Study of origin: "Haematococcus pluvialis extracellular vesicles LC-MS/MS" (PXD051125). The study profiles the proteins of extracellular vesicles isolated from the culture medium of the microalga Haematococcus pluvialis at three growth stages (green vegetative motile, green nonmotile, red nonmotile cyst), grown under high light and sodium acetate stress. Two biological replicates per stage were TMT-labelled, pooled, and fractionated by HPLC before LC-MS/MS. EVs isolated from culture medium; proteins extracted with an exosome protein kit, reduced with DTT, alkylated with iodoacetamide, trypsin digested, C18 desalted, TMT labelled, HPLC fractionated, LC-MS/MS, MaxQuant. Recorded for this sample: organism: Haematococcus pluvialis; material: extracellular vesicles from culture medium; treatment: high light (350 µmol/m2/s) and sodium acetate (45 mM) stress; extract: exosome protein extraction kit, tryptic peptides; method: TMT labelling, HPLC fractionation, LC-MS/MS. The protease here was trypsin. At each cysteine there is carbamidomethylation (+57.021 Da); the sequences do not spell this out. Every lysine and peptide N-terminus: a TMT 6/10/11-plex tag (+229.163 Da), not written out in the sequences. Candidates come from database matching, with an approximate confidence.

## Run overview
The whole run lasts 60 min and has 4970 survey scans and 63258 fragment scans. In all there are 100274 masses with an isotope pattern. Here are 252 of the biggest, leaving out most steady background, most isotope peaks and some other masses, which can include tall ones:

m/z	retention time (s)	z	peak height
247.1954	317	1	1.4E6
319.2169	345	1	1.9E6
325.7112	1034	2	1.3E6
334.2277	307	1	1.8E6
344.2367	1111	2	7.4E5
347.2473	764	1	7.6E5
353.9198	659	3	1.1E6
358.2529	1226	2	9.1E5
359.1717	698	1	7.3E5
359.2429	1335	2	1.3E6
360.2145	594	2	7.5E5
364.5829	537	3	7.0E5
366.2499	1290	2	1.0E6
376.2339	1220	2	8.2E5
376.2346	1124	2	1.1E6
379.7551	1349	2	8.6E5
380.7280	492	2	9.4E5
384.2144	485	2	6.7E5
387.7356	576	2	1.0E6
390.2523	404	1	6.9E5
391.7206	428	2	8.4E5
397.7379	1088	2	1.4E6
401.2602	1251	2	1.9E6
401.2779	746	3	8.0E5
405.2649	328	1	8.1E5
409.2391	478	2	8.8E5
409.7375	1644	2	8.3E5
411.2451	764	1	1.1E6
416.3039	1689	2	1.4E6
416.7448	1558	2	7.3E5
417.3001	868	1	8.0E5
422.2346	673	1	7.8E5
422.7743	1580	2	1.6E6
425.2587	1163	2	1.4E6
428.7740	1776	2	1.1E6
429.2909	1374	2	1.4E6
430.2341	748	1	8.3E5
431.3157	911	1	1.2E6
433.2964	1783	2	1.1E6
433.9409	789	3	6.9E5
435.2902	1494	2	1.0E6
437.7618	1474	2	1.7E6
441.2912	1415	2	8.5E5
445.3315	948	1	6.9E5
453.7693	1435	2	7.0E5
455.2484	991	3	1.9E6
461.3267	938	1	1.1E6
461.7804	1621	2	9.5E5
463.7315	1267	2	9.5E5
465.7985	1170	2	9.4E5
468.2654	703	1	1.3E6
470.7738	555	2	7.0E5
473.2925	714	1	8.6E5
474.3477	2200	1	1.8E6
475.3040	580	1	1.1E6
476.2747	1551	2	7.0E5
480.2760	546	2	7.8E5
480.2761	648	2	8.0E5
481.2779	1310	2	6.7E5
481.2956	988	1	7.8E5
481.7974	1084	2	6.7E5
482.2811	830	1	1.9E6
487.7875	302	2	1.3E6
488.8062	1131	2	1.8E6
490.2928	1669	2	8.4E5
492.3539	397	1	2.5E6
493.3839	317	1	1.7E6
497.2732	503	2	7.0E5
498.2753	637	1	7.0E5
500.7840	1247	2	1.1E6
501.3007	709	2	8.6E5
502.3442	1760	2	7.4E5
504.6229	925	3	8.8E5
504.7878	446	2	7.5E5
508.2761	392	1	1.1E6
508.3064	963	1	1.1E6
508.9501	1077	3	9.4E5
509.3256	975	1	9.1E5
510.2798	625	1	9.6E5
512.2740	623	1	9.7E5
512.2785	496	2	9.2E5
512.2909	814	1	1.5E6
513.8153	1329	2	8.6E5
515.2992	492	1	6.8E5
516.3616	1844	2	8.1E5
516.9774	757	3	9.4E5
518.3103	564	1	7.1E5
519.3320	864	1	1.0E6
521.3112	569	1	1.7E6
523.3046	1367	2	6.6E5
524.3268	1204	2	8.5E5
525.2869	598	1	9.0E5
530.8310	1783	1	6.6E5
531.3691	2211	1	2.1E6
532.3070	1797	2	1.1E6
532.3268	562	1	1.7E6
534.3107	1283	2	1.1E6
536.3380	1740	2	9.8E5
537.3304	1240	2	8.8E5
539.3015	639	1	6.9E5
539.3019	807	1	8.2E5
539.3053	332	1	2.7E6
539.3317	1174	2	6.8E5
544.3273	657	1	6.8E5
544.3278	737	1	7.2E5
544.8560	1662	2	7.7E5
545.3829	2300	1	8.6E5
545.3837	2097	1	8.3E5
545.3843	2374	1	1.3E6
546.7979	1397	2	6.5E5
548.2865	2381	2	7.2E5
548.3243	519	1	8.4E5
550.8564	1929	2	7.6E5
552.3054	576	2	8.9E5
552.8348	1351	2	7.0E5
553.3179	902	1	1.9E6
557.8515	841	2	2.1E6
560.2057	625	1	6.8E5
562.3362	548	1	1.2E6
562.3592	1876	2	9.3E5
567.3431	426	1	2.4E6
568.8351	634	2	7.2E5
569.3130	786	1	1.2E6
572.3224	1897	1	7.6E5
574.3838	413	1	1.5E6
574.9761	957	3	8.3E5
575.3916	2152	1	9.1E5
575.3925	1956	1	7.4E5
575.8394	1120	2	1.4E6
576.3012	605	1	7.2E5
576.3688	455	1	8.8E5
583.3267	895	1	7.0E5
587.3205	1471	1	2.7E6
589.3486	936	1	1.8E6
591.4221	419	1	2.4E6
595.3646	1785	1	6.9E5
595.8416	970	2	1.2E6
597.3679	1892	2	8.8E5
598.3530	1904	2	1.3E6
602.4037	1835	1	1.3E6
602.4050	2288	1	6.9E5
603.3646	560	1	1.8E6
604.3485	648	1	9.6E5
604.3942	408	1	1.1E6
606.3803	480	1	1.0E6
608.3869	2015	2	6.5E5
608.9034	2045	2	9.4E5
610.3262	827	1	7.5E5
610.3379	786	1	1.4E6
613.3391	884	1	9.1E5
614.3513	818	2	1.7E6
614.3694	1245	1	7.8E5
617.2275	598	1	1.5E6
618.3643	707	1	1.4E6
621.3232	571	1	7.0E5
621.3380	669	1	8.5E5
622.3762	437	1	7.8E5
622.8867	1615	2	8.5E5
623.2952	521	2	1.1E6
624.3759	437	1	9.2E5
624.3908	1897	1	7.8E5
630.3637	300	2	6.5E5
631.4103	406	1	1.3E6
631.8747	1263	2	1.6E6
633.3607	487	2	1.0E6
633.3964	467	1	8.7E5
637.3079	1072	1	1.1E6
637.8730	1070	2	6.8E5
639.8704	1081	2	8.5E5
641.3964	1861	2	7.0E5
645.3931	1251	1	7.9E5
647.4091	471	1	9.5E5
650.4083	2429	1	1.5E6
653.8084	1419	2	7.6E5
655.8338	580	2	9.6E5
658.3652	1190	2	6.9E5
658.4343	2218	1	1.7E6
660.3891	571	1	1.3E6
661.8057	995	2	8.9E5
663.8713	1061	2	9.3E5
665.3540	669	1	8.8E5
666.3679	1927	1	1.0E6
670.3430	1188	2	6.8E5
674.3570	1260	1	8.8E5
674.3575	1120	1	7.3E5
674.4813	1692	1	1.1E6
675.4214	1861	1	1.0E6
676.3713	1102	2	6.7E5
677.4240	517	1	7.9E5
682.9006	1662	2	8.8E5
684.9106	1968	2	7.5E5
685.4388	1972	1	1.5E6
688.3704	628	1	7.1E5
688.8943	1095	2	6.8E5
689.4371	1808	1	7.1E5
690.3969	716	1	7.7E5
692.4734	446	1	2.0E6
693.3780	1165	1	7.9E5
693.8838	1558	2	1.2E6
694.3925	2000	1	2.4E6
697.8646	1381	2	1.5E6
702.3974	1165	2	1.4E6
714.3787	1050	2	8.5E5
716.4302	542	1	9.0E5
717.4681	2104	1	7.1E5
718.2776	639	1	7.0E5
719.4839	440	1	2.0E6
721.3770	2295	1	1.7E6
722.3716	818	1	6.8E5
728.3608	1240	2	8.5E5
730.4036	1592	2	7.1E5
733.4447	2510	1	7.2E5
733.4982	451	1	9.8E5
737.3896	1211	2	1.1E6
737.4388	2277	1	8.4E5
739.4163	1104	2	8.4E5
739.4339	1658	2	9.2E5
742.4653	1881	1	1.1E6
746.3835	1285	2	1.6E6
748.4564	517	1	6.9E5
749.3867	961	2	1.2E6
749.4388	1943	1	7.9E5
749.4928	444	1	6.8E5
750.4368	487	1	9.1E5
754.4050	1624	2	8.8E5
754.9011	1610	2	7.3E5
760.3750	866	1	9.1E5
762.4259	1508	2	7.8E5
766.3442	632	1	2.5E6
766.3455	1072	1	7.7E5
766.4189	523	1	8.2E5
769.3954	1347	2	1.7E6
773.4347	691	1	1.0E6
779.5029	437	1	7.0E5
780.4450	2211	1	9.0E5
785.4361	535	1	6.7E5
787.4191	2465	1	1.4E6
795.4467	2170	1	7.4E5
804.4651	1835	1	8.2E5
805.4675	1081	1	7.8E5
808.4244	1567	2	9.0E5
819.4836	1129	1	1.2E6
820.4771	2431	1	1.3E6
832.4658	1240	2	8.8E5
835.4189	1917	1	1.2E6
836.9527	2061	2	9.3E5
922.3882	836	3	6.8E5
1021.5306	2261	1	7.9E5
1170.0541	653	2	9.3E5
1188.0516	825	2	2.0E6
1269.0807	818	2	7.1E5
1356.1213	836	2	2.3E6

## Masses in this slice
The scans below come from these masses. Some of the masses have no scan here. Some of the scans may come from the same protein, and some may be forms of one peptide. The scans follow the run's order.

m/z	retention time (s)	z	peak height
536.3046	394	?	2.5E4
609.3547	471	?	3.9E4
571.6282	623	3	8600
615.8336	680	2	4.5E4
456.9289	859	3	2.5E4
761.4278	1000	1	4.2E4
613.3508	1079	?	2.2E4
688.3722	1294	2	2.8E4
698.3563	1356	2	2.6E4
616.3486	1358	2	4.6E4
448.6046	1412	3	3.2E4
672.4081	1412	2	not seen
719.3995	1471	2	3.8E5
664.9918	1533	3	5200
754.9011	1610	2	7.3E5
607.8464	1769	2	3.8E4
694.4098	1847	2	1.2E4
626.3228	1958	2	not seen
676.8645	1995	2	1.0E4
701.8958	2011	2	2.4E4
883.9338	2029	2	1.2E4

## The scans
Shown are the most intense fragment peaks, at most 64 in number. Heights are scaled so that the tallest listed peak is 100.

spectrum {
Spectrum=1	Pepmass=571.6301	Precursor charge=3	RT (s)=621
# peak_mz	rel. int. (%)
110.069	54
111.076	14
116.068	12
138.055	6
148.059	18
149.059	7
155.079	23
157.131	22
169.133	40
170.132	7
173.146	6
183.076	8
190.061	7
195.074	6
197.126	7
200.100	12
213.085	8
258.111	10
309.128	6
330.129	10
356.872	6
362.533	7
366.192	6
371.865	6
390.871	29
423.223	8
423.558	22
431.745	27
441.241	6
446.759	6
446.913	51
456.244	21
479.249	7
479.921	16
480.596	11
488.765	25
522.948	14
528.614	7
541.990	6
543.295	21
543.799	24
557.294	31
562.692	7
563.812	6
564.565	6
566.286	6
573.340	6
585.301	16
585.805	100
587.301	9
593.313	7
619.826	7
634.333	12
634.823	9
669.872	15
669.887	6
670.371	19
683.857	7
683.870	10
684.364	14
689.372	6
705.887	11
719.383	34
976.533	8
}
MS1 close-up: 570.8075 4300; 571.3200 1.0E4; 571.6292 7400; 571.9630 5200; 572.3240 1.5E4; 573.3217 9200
Explained peaks: {"y1 +E": 148.059, "b3²⁺ +CKD": 431.745, "b4 +N": 976.533, "b4²⁺": 488.765, "b5²⁺ +H": 557.294, "b6²⁺ +G": 585.805, "b7²⁺ +P": 634.333, "b8²⁺ +V": 683.870, "b9²⁺ +A": 719.383, "y3-NH3": 330.129, "internal NHG": 309.128, "imm. H": 110.069}
Top hit: CKDNHGPVAQE - near certain

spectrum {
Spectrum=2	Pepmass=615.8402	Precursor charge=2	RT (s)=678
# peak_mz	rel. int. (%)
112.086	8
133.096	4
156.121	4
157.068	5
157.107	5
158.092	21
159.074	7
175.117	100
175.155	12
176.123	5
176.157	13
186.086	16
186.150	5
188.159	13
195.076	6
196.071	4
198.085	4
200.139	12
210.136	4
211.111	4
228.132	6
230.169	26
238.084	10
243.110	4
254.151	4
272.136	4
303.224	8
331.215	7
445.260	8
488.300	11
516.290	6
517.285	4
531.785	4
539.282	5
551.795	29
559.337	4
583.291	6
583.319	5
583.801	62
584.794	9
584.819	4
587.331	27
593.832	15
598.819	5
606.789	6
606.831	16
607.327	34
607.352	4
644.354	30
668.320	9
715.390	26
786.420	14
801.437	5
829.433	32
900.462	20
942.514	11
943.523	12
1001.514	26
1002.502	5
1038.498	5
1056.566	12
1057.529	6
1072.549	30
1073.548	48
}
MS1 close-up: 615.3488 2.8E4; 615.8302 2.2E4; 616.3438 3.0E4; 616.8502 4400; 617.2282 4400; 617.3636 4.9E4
Explained peaks: {"y1 +R": 175.117, "y8": 786.420, "y9 +N": 900.462, "b1 +T": 331.215, "b2 +N": 445.260, "b3 +A": 516.290, "b4 +A": 587.331, "b5 +G": 644.354, "b6 +A": 715.390, "b7 +N": 829.433, "b8 +L": 942.514, "b9 +N": 1056.566, "y1-H2O": 157.107, "y1-NH3": 158.092, "y2-NH3": 272.136, "a1": 303.224, "a3": 488.300, "a4": 559.337, "a7": 801.437, "parent-H2O²⁺": 606.831, "parent-NH3²⁺": 607.327, "internal NA": 186.086, "internal NL-CO": 200.139, "internal NL": 228.132, "imm. R-NH3": 112.086, "cleaved tag": 230.169, "b8 iso1": 943.523}
Top hit: TNAAGANLNR - near certain

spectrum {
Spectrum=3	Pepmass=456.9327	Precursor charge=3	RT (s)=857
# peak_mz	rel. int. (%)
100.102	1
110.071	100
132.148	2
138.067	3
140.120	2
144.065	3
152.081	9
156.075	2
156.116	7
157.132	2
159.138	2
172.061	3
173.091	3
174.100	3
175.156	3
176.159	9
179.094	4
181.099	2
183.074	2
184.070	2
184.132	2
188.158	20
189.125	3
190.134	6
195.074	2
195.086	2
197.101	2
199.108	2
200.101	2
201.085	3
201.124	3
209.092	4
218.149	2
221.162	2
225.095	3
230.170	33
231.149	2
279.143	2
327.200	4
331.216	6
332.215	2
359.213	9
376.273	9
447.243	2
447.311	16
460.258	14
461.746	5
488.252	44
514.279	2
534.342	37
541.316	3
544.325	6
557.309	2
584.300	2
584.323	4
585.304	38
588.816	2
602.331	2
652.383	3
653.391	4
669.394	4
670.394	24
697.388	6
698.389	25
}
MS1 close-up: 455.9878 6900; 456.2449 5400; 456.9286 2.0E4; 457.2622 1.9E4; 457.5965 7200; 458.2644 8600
Explained peaks: {"y1 +K": 376.273, "y2 +A": 447.311, "y3 +S": 534.342, "b1 +E": 359.213, "b2 +E": 488.252, "b3 +P": 585.304, "b4 +L": 698.389, "b6²⁺ +HS": 461.746, "y4-H2O": 653.391, "y4-H2O²⁺": 327.200, "a1": 331.216, "a2": 460.258, "a3": 557.309, "a4": 670.394, "imm. H": 110.071, "cleaved tag": 230.170}
Top hit: EEPLHSAK - near certain

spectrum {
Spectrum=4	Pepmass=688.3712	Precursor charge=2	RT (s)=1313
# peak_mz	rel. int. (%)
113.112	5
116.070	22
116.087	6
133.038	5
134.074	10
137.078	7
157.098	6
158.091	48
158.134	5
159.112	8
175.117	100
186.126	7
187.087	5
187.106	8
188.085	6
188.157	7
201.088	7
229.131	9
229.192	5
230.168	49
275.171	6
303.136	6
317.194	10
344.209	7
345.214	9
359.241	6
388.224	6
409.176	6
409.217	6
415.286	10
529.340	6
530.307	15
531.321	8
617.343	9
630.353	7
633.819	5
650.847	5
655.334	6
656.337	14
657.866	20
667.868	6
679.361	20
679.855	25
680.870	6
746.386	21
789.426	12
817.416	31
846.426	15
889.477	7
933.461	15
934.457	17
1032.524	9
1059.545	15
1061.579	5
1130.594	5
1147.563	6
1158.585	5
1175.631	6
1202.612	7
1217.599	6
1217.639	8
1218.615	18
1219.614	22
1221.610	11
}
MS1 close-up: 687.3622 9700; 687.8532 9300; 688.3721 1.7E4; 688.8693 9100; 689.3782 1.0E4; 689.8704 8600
Explained peaks: {"y1 +R": 175.117, "y3 +AA": 317.194, "y6 +ALE": 630.353, "y8 +SE": 846.426, "y9 +S": 933.461, "y10 +V": 1032.524, "b1 +N": 344.209, "b3 +VS": 530.307, "b4 +S": 617.343, "b5 +E": 746.386, "b6 +A": 817.416, "b8 +LE": 1059.545, "b9 +A": 1130.594, "y1-NH3": 158.091, "y2-NH3": 229.131, "a2": 415.286, "a6": 789.426, "parent-H2O²⁺": 679.361, "parent-NH3²⁺": 679.855, "internal VS-CO": 159.112, "internal VS": 187.106, "internal EA": 201.088, "cleaved tag": 230.168, "y9 iso1": 934.457}
Top hit: NVSSEALEAAR - near certain

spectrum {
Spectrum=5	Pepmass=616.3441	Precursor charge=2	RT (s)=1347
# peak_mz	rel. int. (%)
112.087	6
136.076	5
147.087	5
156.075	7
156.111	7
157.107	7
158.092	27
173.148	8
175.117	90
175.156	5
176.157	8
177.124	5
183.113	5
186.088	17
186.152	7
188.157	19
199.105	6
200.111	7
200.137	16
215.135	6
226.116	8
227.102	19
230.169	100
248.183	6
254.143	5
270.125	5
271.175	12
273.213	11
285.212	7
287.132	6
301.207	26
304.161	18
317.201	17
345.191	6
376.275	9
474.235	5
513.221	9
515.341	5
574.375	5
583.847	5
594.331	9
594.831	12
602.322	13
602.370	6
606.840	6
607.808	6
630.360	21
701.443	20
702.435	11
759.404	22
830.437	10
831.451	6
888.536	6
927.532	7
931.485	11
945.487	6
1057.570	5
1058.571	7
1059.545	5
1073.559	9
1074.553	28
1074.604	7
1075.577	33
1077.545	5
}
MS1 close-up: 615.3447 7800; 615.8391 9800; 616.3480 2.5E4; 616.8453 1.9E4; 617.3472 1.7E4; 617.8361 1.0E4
Explained peaks: {"y1 +R": 175.117, "y5": 602.322, "y8 +TLD": 931.485, "b1 +A": 301.207, "b3 +TL": 515.341, "b4 +D": 630.360, "b5 +E": 759.404, "b6 +A": 830.437, "b8 +NI": 1057.570, "y1-H2O": 157.107, "y1-NH3": 158.092, "y2-NH3": 271.175, "a1": 273.213, "a4": 602.370, "imm. R-NH3": 112.087, "cleaved tag": 230.169}
Top hit: ATLDEANIR - near certain

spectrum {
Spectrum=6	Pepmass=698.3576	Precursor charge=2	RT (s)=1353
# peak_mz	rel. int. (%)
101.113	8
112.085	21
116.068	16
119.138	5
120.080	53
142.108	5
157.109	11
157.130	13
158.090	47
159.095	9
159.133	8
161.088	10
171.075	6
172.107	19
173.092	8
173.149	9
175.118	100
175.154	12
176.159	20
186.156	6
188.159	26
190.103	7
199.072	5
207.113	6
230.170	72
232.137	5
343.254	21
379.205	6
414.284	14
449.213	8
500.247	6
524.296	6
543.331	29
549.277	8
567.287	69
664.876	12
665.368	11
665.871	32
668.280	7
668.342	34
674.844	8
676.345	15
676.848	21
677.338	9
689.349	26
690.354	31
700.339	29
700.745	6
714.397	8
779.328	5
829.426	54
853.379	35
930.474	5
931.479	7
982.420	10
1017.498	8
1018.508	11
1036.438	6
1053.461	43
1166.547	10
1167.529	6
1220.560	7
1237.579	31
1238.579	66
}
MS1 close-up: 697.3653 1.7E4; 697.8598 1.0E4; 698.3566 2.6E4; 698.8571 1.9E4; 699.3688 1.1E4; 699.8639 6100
Explained peaks: {"y1 +R": 175.118, "y2 +G": 232.137, "y3 +F": 379.205, "y5 +TS": 567.287, "y8 +GND": 853.379, "y9 +E": 982.420, "y10 +A": 1053.461, "b1 +I": 343.254, "b2 +A": 414.284, "b3 +E": 543.331, "b5 +GN": 714.397, "b6 +D": 829.426, "b7 +T": 930.474, "b8 +S": 1017.498, "y1-H2O": 157.109, "y1-NH3": 158.090, "y4-NH3": 449.213, "y5-H2O": 549.277, "y7-NH3": 779.328, "y10-NH3": 1036.438, "parent-H2O²⁺": 689.349, "imm. F": 120.080, "cleaved tag": 230.170, "y1-NH3 iso1": 159.095}
Top hit: IAEGNDTSFGR - near certain

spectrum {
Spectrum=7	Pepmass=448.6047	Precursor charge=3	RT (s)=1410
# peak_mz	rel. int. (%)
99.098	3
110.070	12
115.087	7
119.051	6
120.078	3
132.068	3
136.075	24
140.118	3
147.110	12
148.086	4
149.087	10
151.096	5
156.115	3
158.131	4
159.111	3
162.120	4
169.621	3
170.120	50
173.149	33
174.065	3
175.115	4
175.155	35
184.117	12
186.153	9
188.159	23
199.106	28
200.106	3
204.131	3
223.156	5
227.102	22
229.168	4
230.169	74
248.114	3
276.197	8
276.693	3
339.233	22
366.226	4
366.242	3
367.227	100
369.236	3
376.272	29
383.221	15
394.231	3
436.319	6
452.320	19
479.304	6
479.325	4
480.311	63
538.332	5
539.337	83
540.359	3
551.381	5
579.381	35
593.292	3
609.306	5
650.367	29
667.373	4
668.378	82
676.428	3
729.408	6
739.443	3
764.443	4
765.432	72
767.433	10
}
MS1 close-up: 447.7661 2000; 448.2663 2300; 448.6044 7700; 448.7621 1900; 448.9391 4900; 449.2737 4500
Explained peaks: {"y1 +K": 376.272, "y2 +Y": 539.337, "y3 +E": 668.378, "y4 +P": 765.432, "y4²⁺": 383.221, "b1 +H": 367.227, "b1²⁺": 184.117, "b2 +L": 480.311, "b3 +V": 579.381, "b4 +P": 676.428, "y3-H2O": 650.367, "b5-H2O²⁺": 394.231, "a1": 339.233, "a2": 452.320, "a3": 551.381, "internal PE-CO": 199.106, "internal PE": 227.102, "imm. H": 110.070, "imm. Y": 136.075, "cleaved tag": 230.169}
Top hit: HLVPEYK - near certain

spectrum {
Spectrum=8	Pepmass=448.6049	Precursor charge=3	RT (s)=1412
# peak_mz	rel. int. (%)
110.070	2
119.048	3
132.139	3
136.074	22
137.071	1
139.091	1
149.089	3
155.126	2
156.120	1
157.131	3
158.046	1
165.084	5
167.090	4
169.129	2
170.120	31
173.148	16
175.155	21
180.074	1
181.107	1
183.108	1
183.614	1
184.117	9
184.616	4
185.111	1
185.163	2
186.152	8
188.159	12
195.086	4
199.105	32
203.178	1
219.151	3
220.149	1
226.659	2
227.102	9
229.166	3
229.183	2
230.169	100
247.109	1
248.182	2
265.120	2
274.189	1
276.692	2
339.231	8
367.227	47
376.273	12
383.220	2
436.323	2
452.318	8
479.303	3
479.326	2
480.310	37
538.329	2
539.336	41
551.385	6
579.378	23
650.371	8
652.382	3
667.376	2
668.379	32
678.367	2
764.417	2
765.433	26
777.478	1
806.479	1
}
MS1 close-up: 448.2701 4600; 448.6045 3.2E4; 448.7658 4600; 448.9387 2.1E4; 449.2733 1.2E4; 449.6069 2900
Same precursor as scan 7 and at about the same time. The peaks in common include that scan's b1²⁺, b2, b3, y1, y2, y3, y4 and y4²⁺.
Explained peaks: {"y1 +K": 376.273, "y2 +Y": 539.336, "y3 +E": 668.379, "y4 +P": 765.433, "y4²⁺": 383.220, "b1 +H": 367.227, "b1²⁺": 184.117, "b2 +L": 480.310, "b3 +V": 579.378, "y3-H2O": 650.371, "a1": 339.231, "a2": 452.318, "a3": 551.385, "internal PE-CO": 199.105, "internal PE": 227.102, "imm. H": 110.070, "imm. Y": 136.074, "cleaved tag": 230.169}
Top hit: HLVPEYK - near certain

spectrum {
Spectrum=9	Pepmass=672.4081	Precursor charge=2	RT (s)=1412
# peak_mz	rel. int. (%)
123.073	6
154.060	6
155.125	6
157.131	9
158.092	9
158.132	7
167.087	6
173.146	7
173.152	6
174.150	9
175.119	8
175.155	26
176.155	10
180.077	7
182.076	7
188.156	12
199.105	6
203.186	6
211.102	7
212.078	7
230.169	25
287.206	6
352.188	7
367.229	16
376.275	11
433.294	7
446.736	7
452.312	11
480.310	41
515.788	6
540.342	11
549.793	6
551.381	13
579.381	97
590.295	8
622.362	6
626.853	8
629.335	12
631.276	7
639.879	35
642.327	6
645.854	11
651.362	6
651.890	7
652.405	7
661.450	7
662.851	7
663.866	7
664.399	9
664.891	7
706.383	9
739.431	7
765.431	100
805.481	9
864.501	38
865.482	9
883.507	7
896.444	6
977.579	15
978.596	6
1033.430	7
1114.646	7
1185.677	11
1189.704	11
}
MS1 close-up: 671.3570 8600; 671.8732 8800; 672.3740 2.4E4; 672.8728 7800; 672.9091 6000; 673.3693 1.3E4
Same neutral mass as scan 8, in a different charge state and at about the same time. Recurring here: scan 8's b1, b2, b3, y1 and y4.
Explained peaks: {"y1 +K": 376.275, "y4 +PEY": 765.431, "y5 +V": 864.501, "y6 +L": 977.579, "b1 +H": 367.229, "b2 +L": 480.310, "b3 +V": 579.381, "b5 +PE": 805.481, "y3-NH3": 651.362, "a2": 452.312, "a3": 551.381, "cleaved tag": 230.169}
Top hit: HLVPEYK - very likely

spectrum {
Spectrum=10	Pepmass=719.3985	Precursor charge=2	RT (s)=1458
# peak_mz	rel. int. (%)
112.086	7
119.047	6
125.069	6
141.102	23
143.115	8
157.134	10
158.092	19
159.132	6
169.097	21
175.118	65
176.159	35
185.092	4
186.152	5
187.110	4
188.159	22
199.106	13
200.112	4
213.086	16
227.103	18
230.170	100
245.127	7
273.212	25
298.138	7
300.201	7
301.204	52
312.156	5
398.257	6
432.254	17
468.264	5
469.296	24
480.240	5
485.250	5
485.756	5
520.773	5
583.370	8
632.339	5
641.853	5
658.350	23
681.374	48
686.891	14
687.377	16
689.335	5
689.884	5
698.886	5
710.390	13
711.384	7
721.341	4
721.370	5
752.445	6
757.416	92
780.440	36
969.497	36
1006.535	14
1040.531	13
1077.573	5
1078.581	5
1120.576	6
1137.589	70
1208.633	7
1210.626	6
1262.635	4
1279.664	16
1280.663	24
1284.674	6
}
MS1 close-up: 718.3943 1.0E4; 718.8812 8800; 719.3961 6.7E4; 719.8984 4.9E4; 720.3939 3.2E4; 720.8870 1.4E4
Explained peaks: {"y1 +R": 175.118, "y4 +AVS": 432.254, "y6 +PE": 658.350, "y7 +V": 757.416, "y9 +PD": 969.497, "y9²⁺": 485.250, "y10 +A": 1040.531, "y10²⁺": 520.773, "y11 +P": 1137.589, "b1 +A": 301.204, "b2 +P": 398.257, "b3 +A": 469.296, "b5 +PD": 681.374, "b6 +V": 780.440, "b8 +PE": 1006.535, "b9 +A": 1077.573, "y1-NH3": 158.092, "y2-NH3": 245.127, "a1": 273.212, "a6": 752.445, "parent-H2O²⁺": 710.390, "internal PA-CO": 141.102, "internal PA": 169.097, "internal PD-CO": 185.092, "internal PE-CO": 199.106, "internal PD": 213.086, "internal PE": 227.103, "internal PEA": 298.138, "internal PDV": 312.156, "internal PAPDV": 480.240, "imm. R-NH3": 112.086, "cleaved tag": 230.170, "y9²⁺ iso1": 485.756, "b9 iso1": 1078.581}
Top hit: APAPDVPEAVSR - near certain

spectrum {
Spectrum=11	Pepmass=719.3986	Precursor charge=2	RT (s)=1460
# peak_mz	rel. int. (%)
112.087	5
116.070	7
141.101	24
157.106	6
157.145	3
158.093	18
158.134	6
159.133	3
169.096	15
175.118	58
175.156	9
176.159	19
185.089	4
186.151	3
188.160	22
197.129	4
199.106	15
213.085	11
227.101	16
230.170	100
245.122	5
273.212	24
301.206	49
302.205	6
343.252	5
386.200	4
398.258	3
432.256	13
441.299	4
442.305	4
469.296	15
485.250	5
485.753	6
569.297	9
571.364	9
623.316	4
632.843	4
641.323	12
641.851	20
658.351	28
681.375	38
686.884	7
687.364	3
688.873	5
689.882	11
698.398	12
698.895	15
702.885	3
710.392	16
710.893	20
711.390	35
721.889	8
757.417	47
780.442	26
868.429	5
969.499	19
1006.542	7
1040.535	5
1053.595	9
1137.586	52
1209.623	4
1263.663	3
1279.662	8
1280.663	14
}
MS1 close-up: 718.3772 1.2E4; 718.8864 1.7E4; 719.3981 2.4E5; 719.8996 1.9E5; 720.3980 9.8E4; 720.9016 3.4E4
Same precursor as scan 10 and at about the same time. The peaks in common include scan 10's y1, y4, y6, y7, y9, y9²⁺, y10 and y11.
Explained peaks: {"y1 +R": 175.118, "y4 +AVS": 432.256, "y6 +PE": 658.351, "y7 +V": 757.417, "y9 +PD": 969.499, "y9²⁺": 485.250, "y10 +A": 1040.535, "y11 +P": 1137.586, "y11²⁺": 569.297, "b1 +A": 301.206, "b2 +P": 398.258, "b3 +A": 469.296, "b5 +PD": 681.375, "b6 +V": 780.442, "b8 +PE": 1006.542, "b11 +AVS": 1263.663, "y1-H2O": 157.106, "y1-NH3": 158.093, "y2-NH3": 245.122, "y6-NH3": 641.323, "a1": 273.212, "a3": 441.299, "parent-H2O²⁺": 710.392, "internal PA-CO": 141.101, "internal PA": 169.096, "internal VP": 197.129, "internal PE-CO": 199.106, "internal PD": 213.085, "internal PE": 227.101, "imm. R-NH3": 112.087, "cleaved tag": 230.170, "parent-H2O²⁺ iso1": 710.893, "parent-H2O²⁺ iso2": 711.390}
Top hit: APAPDVPEAVSR - near certain

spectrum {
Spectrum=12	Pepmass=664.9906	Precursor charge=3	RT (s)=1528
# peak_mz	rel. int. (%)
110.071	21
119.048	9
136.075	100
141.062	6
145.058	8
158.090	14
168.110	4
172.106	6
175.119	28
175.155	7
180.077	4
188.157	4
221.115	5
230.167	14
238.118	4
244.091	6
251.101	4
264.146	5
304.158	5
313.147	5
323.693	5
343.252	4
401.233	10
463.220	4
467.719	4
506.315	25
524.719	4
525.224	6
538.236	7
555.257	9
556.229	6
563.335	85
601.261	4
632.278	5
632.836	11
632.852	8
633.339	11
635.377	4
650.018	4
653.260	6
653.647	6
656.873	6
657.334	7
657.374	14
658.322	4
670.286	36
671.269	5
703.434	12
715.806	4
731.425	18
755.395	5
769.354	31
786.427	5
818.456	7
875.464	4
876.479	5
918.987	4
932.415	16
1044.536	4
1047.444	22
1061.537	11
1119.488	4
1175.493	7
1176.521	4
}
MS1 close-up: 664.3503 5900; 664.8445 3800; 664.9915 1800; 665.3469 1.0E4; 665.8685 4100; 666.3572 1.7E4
Explained peaks: {"y1 +R": 175.119, "y2 +E": 304.158, "y3²⁺ +H": 221.115, "y4 +N": 555.257, "y5 +D": 670.286, "y6 +V": 769.354, "y7 +Y": 932.415, "y8 +D": 1047.444, "y10 +GA": 1175.493, "y13²⁺ +PAS": 715.806, "b1 +L": 343.252, "b2 +Y": 506.315, "b3 +G": 563.335, "b5 +PA": 731.425, "b6 +S": 818.456, "b7 +G": 875.464, "b9 +AD": 1061.537, "y1-NH3": 158.090, "y4-NH3": 538.236, "y5-NH3": 653.260, "a5": 703.434, "internal SG": 145.058, "internal GAD": 244.091, "internal GPAS": 313.147, "imm. H": 110.071, "imm. Y": 136.075, "cleaved tag": 230.167}
Top hit: LYGPASGADYVDNHER - near certain

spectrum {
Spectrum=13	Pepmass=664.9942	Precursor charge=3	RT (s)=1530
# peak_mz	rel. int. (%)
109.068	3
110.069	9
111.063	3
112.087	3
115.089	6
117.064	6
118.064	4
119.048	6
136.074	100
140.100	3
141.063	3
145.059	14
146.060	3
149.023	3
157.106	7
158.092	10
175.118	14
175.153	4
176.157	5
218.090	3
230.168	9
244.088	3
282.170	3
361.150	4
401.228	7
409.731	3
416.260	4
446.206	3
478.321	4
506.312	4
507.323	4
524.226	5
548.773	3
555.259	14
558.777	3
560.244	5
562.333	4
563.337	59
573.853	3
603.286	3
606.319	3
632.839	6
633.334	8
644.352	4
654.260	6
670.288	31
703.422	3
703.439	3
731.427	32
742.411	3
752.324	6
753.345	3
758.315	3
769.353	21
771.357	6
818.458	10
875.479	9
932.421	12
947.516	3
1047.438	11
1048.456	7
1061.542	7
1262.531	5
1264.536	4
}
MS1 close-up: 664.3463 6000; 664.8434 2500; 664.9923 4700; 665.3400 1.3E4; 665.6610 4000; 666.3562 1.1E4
The same precursor as scan 12 and at about the same time. The peaks in common include scan 12's b7, b9, y1, y4, y5, y6, y7 and y8.
Explained peaks: {"y1 +R": 175.118, "y4 +NHE": 555.259, "y5 +D": 670.288, "y6 +V": 769.353, "y7 +Y": 932.421, "y8 +D": 1047.438, "y8²⁺": 524.226, "y11 +SGA": 1262.531, "b2 +LY": 506.312, "b3 +G": 563.337, "b5 +PA": 731.427, "b6 +S": 818.458, "b7 +G": 875.479, "b9 +AD": 1061.542, "y1-H2O": 157.106, "y1-NH3": 158.092, "y6-NH3": 752.324, "a2": 478.321, "internal SG-CO": 117.064, "internal SG": 145.059, "imm. H": 110.069, "imm. R-NH3": 112.087, "imm. Y": 136.074, "cleaved tag": 230.168, "internal SG iso1": 146.060}
Top hit: LYGPASGADYVDNHER - near certain

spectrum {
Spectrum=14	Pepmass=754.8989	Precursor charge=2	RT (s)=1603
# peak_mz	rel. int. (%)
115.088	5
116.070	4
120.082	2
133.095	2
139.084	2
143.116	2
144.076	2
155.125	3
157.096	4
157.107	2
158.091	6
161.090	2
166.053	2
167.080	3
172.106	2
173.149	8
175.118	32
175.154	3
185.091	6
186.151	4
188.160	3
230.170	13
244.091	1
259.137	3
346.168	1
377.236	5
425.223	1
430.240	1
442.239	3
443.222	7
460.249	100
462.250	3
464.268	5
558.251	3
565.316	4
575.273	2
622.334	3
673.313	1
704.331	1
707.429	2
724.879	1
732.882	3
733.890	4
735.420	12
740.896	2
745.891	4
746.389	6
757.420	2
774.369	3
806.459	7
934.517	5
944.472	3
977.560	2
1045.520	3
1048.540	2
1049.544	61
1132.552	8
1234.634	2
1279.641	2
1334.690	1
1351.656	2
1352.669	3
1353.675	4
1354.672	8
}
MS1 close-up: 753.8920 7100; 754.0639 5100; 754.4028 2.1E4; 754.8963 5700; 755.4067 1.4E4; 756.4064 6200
Explained peaks: {"y1 +R": 175.118, "y4 +PST": 460.249, "y5 +D": 575.273, "y7 +AQ": 774.369, "y9 +GL": 944.472, "y10 +T": 1045.520, "y11 +S": 1132.552, "b1 +F": 377.236, "b2 +S": 464.268, "b3 +T": 565.316, "b4 +G": 622.334, "b5 +L": 735.420, "b6 +A": 806.459, "b7 +Q": 934.517, "b8 +D": 1049.544, "y1-H2O": 157.107, "y1-NH3": 158.091, "y2-NH3": 259.137, "y3-NH3": 346.168, "y4-H2O": 442.239, "y4-NH3": 443.222, "y5-NH3": 558.251, "a5": 707.429, "parent-H2O²⁺": 745.891, "internal PS-CO": 157.096, "internal PS-H2O": 167.080, "internal PS": 185.091, "internal QD": 244.091, "imm. F": 120.082, "cleaved tag": 230.170, "parent-H2O²⁺ iso1": 746.389}
Top hit: FSTGLAQDPSTR - near certain

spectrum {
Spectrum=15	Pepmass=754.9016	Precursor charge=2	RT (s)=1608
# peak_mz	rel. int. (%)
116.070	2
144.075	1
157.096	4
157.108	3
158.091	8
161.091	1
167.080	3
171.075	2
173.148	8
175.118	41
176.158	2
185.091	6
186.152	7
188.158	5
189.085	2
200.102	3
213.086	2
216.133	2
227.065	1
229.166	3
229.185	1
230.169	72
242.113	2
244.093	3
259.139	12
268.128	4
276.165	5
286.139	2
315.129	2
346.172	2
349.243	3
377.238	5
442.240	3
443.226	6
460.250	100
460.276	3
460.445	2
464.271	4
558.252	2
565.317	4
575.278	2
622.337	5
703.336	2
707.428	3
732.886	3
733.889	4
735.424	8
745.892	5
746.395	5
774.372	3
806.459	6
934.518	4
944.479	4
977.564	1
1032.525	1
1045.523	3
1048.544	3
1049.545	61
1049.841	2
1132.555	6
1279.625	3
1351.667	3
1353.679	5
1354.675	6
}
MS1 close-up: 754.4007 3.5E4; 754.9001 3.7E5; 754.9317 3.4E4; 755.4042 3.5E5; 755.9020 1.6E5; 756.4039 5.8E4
The same precursor as scan 14 and at about the same time. Recurring here: that scan's b8, y1, y4, y5, y7, y9, y10 and y11.
Explained peaks: {"y1 +R": 175.118, "y2 +T": 276.165, "y4 +PS": 460.250, "y5 +D": 575.278, "y6 +Q": 703.336, "y7 +A": 774.372, "y9 +GL": 944.479, "y10 +T": 1045.523, "y11 +S": 1132.555, "b1 +F": 377.238, "b2 +S": 464.271, "b3 +T": 565.317, "b4 +G": 622.337, "b5 +L": 735.424, "b6 +A": 806.459, "b7 +Q": 934.518, "b8 +D": 1049.545, "y1-H2O": 157.108, "y1-NH3": 158.091, "y2-NH3": 259.139, "y3-NH3": 346.172, "y4-H2O": 442.240, "y4-NH3": 443.226, "y5-NH3": 558.252, "b8-NH3": 1032.525, "a1": 349.243, "a5": 707.428, "parent-H2O²⁺": 745.892, "internal PS-CO": 157.096, "internal ST-CO": 161.091, "internal PS-H2O": 167.080, "internal ST-H2O": 171.075, "internal PS": 185.091, "internal ST": 189.085, "internal AQ": 200.102, "internal DP": 213.086, "internal QD": 244.093, "internal PST-H2O": 268.128, "internal PST": 286.139, "internal AQD": 315.129, "cleaved tag": 230.169, "parent-H2O²⁺ iso1": 746.395}
Top hit: FSTGLAQDPSTR - near certain

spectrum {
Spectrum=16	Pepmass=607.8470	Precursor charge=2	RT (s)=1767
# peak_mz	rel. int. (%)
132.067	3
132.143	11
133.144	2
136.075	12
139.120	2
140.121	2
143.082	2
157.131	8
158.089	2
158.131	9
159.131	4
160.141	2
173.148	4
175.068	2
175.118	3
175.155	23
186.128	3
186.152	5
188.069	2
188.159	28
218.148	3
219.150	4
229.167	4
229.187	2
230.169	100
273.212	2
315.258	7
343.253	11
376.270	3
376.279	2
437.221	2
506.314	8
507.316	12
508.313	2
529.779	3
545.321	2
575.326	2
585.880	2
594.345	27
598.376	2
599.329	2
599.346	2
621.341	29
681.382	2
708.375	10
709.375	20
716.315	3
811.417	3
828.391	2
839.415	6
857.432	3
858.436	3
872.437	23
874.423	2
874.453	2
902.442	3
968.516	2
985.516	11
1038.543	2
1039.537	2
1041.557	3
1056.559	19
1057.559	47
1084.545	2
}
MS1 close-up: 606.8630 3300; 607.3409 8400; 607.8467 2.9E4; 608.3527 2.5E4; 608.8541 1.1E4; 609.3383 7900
Explained peaks: {"y1 +R": 175.118, "y4 +LFA": 506.314, "y5 +N(deam)": 621.341, "y7 +HN": 872.437, "b1 +L": 343.253, "b3 +HN": 594.345, "b4 +N(deam)": 709.375, "a1": 315.258, "a4": 681.382, "parent-NH3²⁺": 599.329, "cleaved tag": 230.169}
Top hit: LHNN(deam)LFAR - very likely

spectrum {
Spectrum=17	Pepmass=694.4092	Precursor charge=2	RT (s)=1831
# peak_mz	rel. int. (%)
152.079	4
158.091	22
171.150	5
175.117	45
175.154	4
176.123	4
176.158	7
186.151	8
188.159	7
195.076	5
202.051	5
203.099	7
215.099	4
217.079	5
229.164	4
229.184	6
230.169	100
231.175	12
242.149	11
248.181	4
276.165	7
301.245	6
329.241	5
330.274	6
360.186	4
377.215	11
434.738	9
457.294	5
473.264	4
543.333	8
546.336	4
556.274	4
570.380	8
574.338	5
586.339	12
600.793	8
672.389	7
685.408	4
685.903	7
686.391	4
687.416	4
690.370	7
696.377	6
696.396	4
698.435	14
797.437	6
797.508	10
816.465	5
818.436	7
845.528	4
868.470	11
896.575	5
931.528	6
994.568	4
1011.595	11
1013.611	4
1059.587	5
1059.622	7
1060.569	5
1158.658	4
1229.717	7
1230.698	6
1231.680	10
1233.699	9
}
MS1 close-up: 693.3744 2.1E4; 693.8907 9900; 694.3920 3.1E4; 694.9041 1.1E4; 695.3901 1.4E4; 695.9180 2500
Explained peaks: {"y1 +R": 175.117, "y2 +T": 276.165, "y3 +T": 377.215, "y6 +VVD": 690.370, "y7 +Q": 818.436, "y8 +L": 931.528, "y9 +Q": 1059.587, "b1 +V": 329.241, "b2 +Q": 457.294, "b3 +L": 570.380, "b4 +Q": 698.435, "b5 +V": 797.508, "b6 +V": 896.575, "b7 +D": 1011.595, "y1-NH3": 158.091, "y3-NH3": 360.186, "b7-NH3": 994.568, "a1": 301.245, "parent-H2O²⁺": 685.408, "parent-NH3²⁺": 685.903, "cleaved tag": 230.169, "y1 iso1": 176.123}
Top hit: VQLQVVDTTR - near certain

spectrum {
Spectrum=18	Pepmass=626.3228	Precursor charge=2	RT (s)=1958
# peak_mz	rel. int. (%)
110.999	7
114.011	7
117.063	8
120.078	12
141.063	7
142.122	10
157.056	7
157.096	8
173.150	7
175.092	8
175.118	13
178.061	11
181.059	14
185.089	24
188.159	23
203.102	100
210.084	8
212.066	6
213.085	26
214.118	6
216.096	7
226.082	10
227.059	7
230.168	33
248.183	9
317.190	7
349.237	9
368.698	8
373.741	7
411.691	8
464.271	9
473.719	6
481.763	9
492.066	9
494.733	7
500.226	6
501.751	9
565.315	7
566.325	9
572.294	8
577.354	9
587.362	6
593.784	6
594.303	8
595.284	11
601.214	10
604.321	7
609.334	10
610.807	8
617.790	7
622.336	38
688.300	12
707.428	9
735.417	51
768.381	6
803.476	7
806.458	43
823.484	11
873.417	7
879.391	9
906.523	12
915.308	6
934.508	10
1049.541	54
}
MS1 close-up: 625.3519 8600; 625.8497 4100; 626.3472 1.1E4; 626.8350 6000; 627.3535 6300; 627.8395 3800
Against scan 14, this peptide measures about 257.15 Da lighter. Shared peaks include that scan's b2, b3, b4, b5, b6, b7 and b8. Shifted by that mass: that scan's y4 to 203.102 (y2 here).
Explained peaks: {"y2 +PS": 203.102, "b2 +FS": 464.271, "b3 +T": 565.315, "b4 +G": 622.336, "b5 +L": 735.417, "b6 +A": 806.458, "b7 +Q": 934.508, "b8 +D": 1049.541, "y2-H2O": 185.089, "b4-H2O": 604.321, "a5": 707.428, "a7": 906.523, "internal DP": 213.085, "imm. F": 120.078, "cleaved tag": 230.168}
Top hit: FSTGLAQDPS - near certain

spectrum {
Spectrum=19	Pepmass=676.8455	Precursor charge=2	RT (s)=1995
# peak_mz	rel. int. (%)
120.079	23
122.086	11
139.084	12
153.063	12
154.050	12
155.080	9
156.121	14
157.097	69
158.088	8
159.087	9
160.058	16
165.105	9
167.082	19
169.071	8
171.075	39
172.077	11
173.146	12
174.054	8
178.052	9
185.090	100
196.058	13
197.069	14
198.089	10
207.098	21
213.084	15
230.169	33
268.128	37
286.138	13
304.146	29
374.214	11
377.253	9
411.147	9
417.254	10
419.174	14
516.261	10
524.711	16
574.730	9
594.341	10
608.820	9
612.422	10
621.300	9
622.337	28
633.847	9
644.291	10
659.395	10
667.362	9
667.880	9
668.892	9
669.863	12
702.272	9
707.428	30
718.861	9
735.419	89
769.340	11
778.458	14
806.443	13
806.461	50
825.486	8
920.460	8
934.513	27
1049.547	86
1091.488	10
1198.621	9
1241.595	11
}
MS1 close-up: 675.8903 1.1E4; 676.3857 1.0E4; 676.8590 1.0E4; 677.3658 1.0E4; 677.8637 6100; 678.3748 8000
Against scan 18, the neutral mass is about 101.05 Da heavier. Recurring here: that scan's b4, b5, b6, b7 and b8. Moved by the same mass: that scan's y2 to 304.146 (y3 here).
Explained peaks: {"y2 +ST": 207.098, "y3 +P": 304.146, "y4 +D": 419.174, "b4": 622.337, "b5 +L": 735.419, "b6 +A": 806.461, "b7 +Q": 934.513, "b8 +D": 1049.547, "y3-H2O": 286.138, "a4": 594.341, "a5": 707.428, "a6": 778.458, "imm. F": 120.079, "cleaved tag": 230.169}
Top hit: FSTGLAQDPST - near certain

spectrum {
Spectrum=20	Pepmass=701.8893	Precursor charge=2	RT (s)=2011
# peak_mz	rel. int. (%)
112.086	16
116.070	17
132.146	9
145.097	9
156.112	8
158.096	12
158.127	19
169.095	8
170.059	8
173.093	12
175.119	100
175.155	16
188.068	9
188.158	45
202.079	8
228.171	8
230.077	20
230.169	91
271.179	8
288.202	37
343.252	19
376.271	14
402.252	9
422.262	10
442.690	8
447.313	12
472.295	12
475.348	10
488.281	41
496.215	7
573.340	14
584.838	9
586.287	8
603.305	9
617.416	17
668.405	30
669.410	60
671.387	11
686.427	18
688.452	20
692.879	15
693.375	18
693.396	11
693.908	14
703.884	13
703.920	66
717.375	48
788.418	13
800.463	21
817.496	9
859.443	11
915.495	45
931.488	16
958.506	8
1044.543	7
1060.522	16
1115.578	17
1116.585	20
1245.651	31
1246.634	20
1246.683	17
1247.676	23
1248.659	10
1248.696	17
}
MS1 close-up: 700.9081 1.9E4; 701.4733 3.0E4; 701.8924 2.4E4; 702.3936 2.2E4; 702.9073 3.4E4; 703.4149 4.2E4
Explained peaks: {"y1 +R": 175.119, "y2 +L": 288.202, "y4 +AE": 488.281, "y5 +D": 603.305, "y8 +TLN": 931.488, "y9 +E": 1060.522, "b1 +L": 343.252, "b2 +E": 472.295, "b3 +T": 573.340, "b4 +L": 686.427, "b5 +N": 800.463, "b6 +D": 915.495, "b8 +AE": 1115.578, "y2-NH3": 271.179, "y5-NH3": 586.287, "b4-H2O": 668.405, "parent-H2O²⁺": 692.879, "parent-NH3²⁺": 693.375, "imm. R-NH3": 112.086, "cleaved tag": 230.169, "b8 iso1": 1116.585}
Top hit: LETLNDAELR - near certain

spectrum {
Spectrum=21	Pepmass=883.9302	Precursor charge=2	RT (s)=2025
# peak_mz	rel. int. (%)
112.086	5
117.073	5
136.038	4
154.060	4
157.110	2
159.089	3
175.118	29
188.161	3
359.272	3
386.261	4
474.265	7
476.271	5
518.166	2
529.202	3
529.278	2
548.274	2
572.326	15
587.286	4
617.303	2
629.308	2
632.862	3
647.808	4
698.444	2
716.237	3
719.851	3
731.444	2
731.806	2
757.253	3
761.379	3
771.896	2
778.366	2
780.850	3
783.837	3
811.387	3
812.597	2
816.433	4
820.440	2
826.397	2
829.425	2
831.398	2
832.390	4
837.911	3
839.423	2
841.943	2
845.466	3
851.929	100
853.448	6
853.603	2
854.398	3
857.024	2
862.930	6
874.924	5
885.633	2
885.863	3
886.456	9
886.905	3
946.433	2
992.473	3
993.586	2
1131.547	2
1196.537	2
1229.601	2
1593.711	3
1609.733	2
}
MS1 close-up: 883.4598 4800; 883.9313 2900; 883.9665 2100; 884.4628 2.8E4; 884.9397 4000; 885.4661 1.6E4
Explained peaks: {"y1 +R": 175.118, "y4 +AVE": 474.265, "b2 +GV": 386.261, "b4 +AD": 572.326, "b7 +SVS": 845.466, "b8 +M(ox)": 992.473, "y1-H2O": 157.110, "y10-CH4SO": 1131.547, "b10-CH4SO": 1229.601, "parent-CH4SO²⁺": 851.929, "parent-H2O²⁺": 874.924, "imm. R-NH3": 112.086, "imm. W": 159.089}
Top hit: GVADSVSM(ox)WDAVER - very likely

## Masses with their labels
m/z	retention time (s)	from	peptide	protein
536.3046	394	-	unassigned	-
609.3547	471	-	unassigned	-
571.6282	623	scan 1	CKDNHGPVAQE	Ribosomal protein L10 (A0A699Z8G8)
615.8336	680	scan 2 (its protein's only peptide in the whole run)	TNAAGANLNR	Peptidase_M14 domain-containing protein (A0A699ZAD6) (rests on one peptide)
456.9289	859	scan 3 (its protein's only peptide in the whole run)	EEPLHSAK	Uncharacterized protein (A0A6A0AMC0) (rests on one peptide)
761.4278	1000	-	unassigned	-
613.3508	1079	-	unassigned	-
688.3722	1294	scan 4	NVSSEALEAAR	Ribosomal protein L10 (A0A699Z8G8)
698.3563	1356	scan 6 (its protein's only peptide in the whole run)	IAEGNDTSFGR	HABP4_PAI-RBP1 domain-containing protein (A0A699ZEC3) (rests on one peptide)
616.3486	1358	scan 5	ATLDEANIR	Uncharacterized protein (A0A699YRQ7)
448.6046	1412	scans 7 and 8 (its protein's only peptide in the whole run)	HLVPEYK	protein disulfide-isomerase (A0A699ZG49) (rests on one peptide)
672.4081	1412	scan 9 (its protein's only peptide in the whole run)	HLVPEYK	protein disulfide-isomerase (A0A699ZG49) (rests on one peptide)
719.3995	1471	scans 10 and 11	APAPDVPEAVSR	Uncharacterized protein (A0A699Z017)
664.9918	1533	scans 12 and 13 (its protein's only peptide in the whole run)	LYGPASGADYVDNHER	Starch synthase, chloroplastic/amyloplastic (A0A699YNB8) (rests on one peptide)
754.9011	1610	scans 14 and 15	FSTGLAQDPSTR	psaB
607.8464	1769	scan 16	LHNN(deam)LFAR	Uncharacterized protein (A0A699YRQ7)
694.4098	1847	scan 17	VQLQVVDTTR	PLAT domain-containing protein (A0A699YLE7)
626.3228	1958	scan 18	FSTGLAQDPS	psaB
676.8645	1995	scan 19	FSTGLAQDPST	psaB
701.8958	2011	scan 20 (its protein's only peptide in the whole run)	LETLNDAELR	Uncharacterized protein (A0A6A0AKM5) (rests on one peptide)
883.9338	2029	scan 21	GVADSVSM(ox)WDAVER	Uncharacterized protein (A0A699YRQ7)

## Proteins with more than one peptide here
- Scans 1 and 4: 2 peptides of Ribosomal protein L10 (HaLaN_07400, A0A699Z8G8, Haematococcus lacustris). These scans cover residues 169-179 and 250-260 of its 341 residues.
- Scans 5, 16 and 21: 3 peptides of Uncharacterized protein (HaLaN_08686, A0A699YRQ7, Haematococcus lacustris). These scans cover residues 12-20, 867-874 and 1055-1068 of its 1331 residues.
- Scans 14, 15, 18 and 19: 3 peptides of Photosystem I P700 chlorophyll a apoprotein A2 (psaB, A0A0S2ID14, Haematococcus lacustris). These scans cover residues 9-20 of its 735 residues.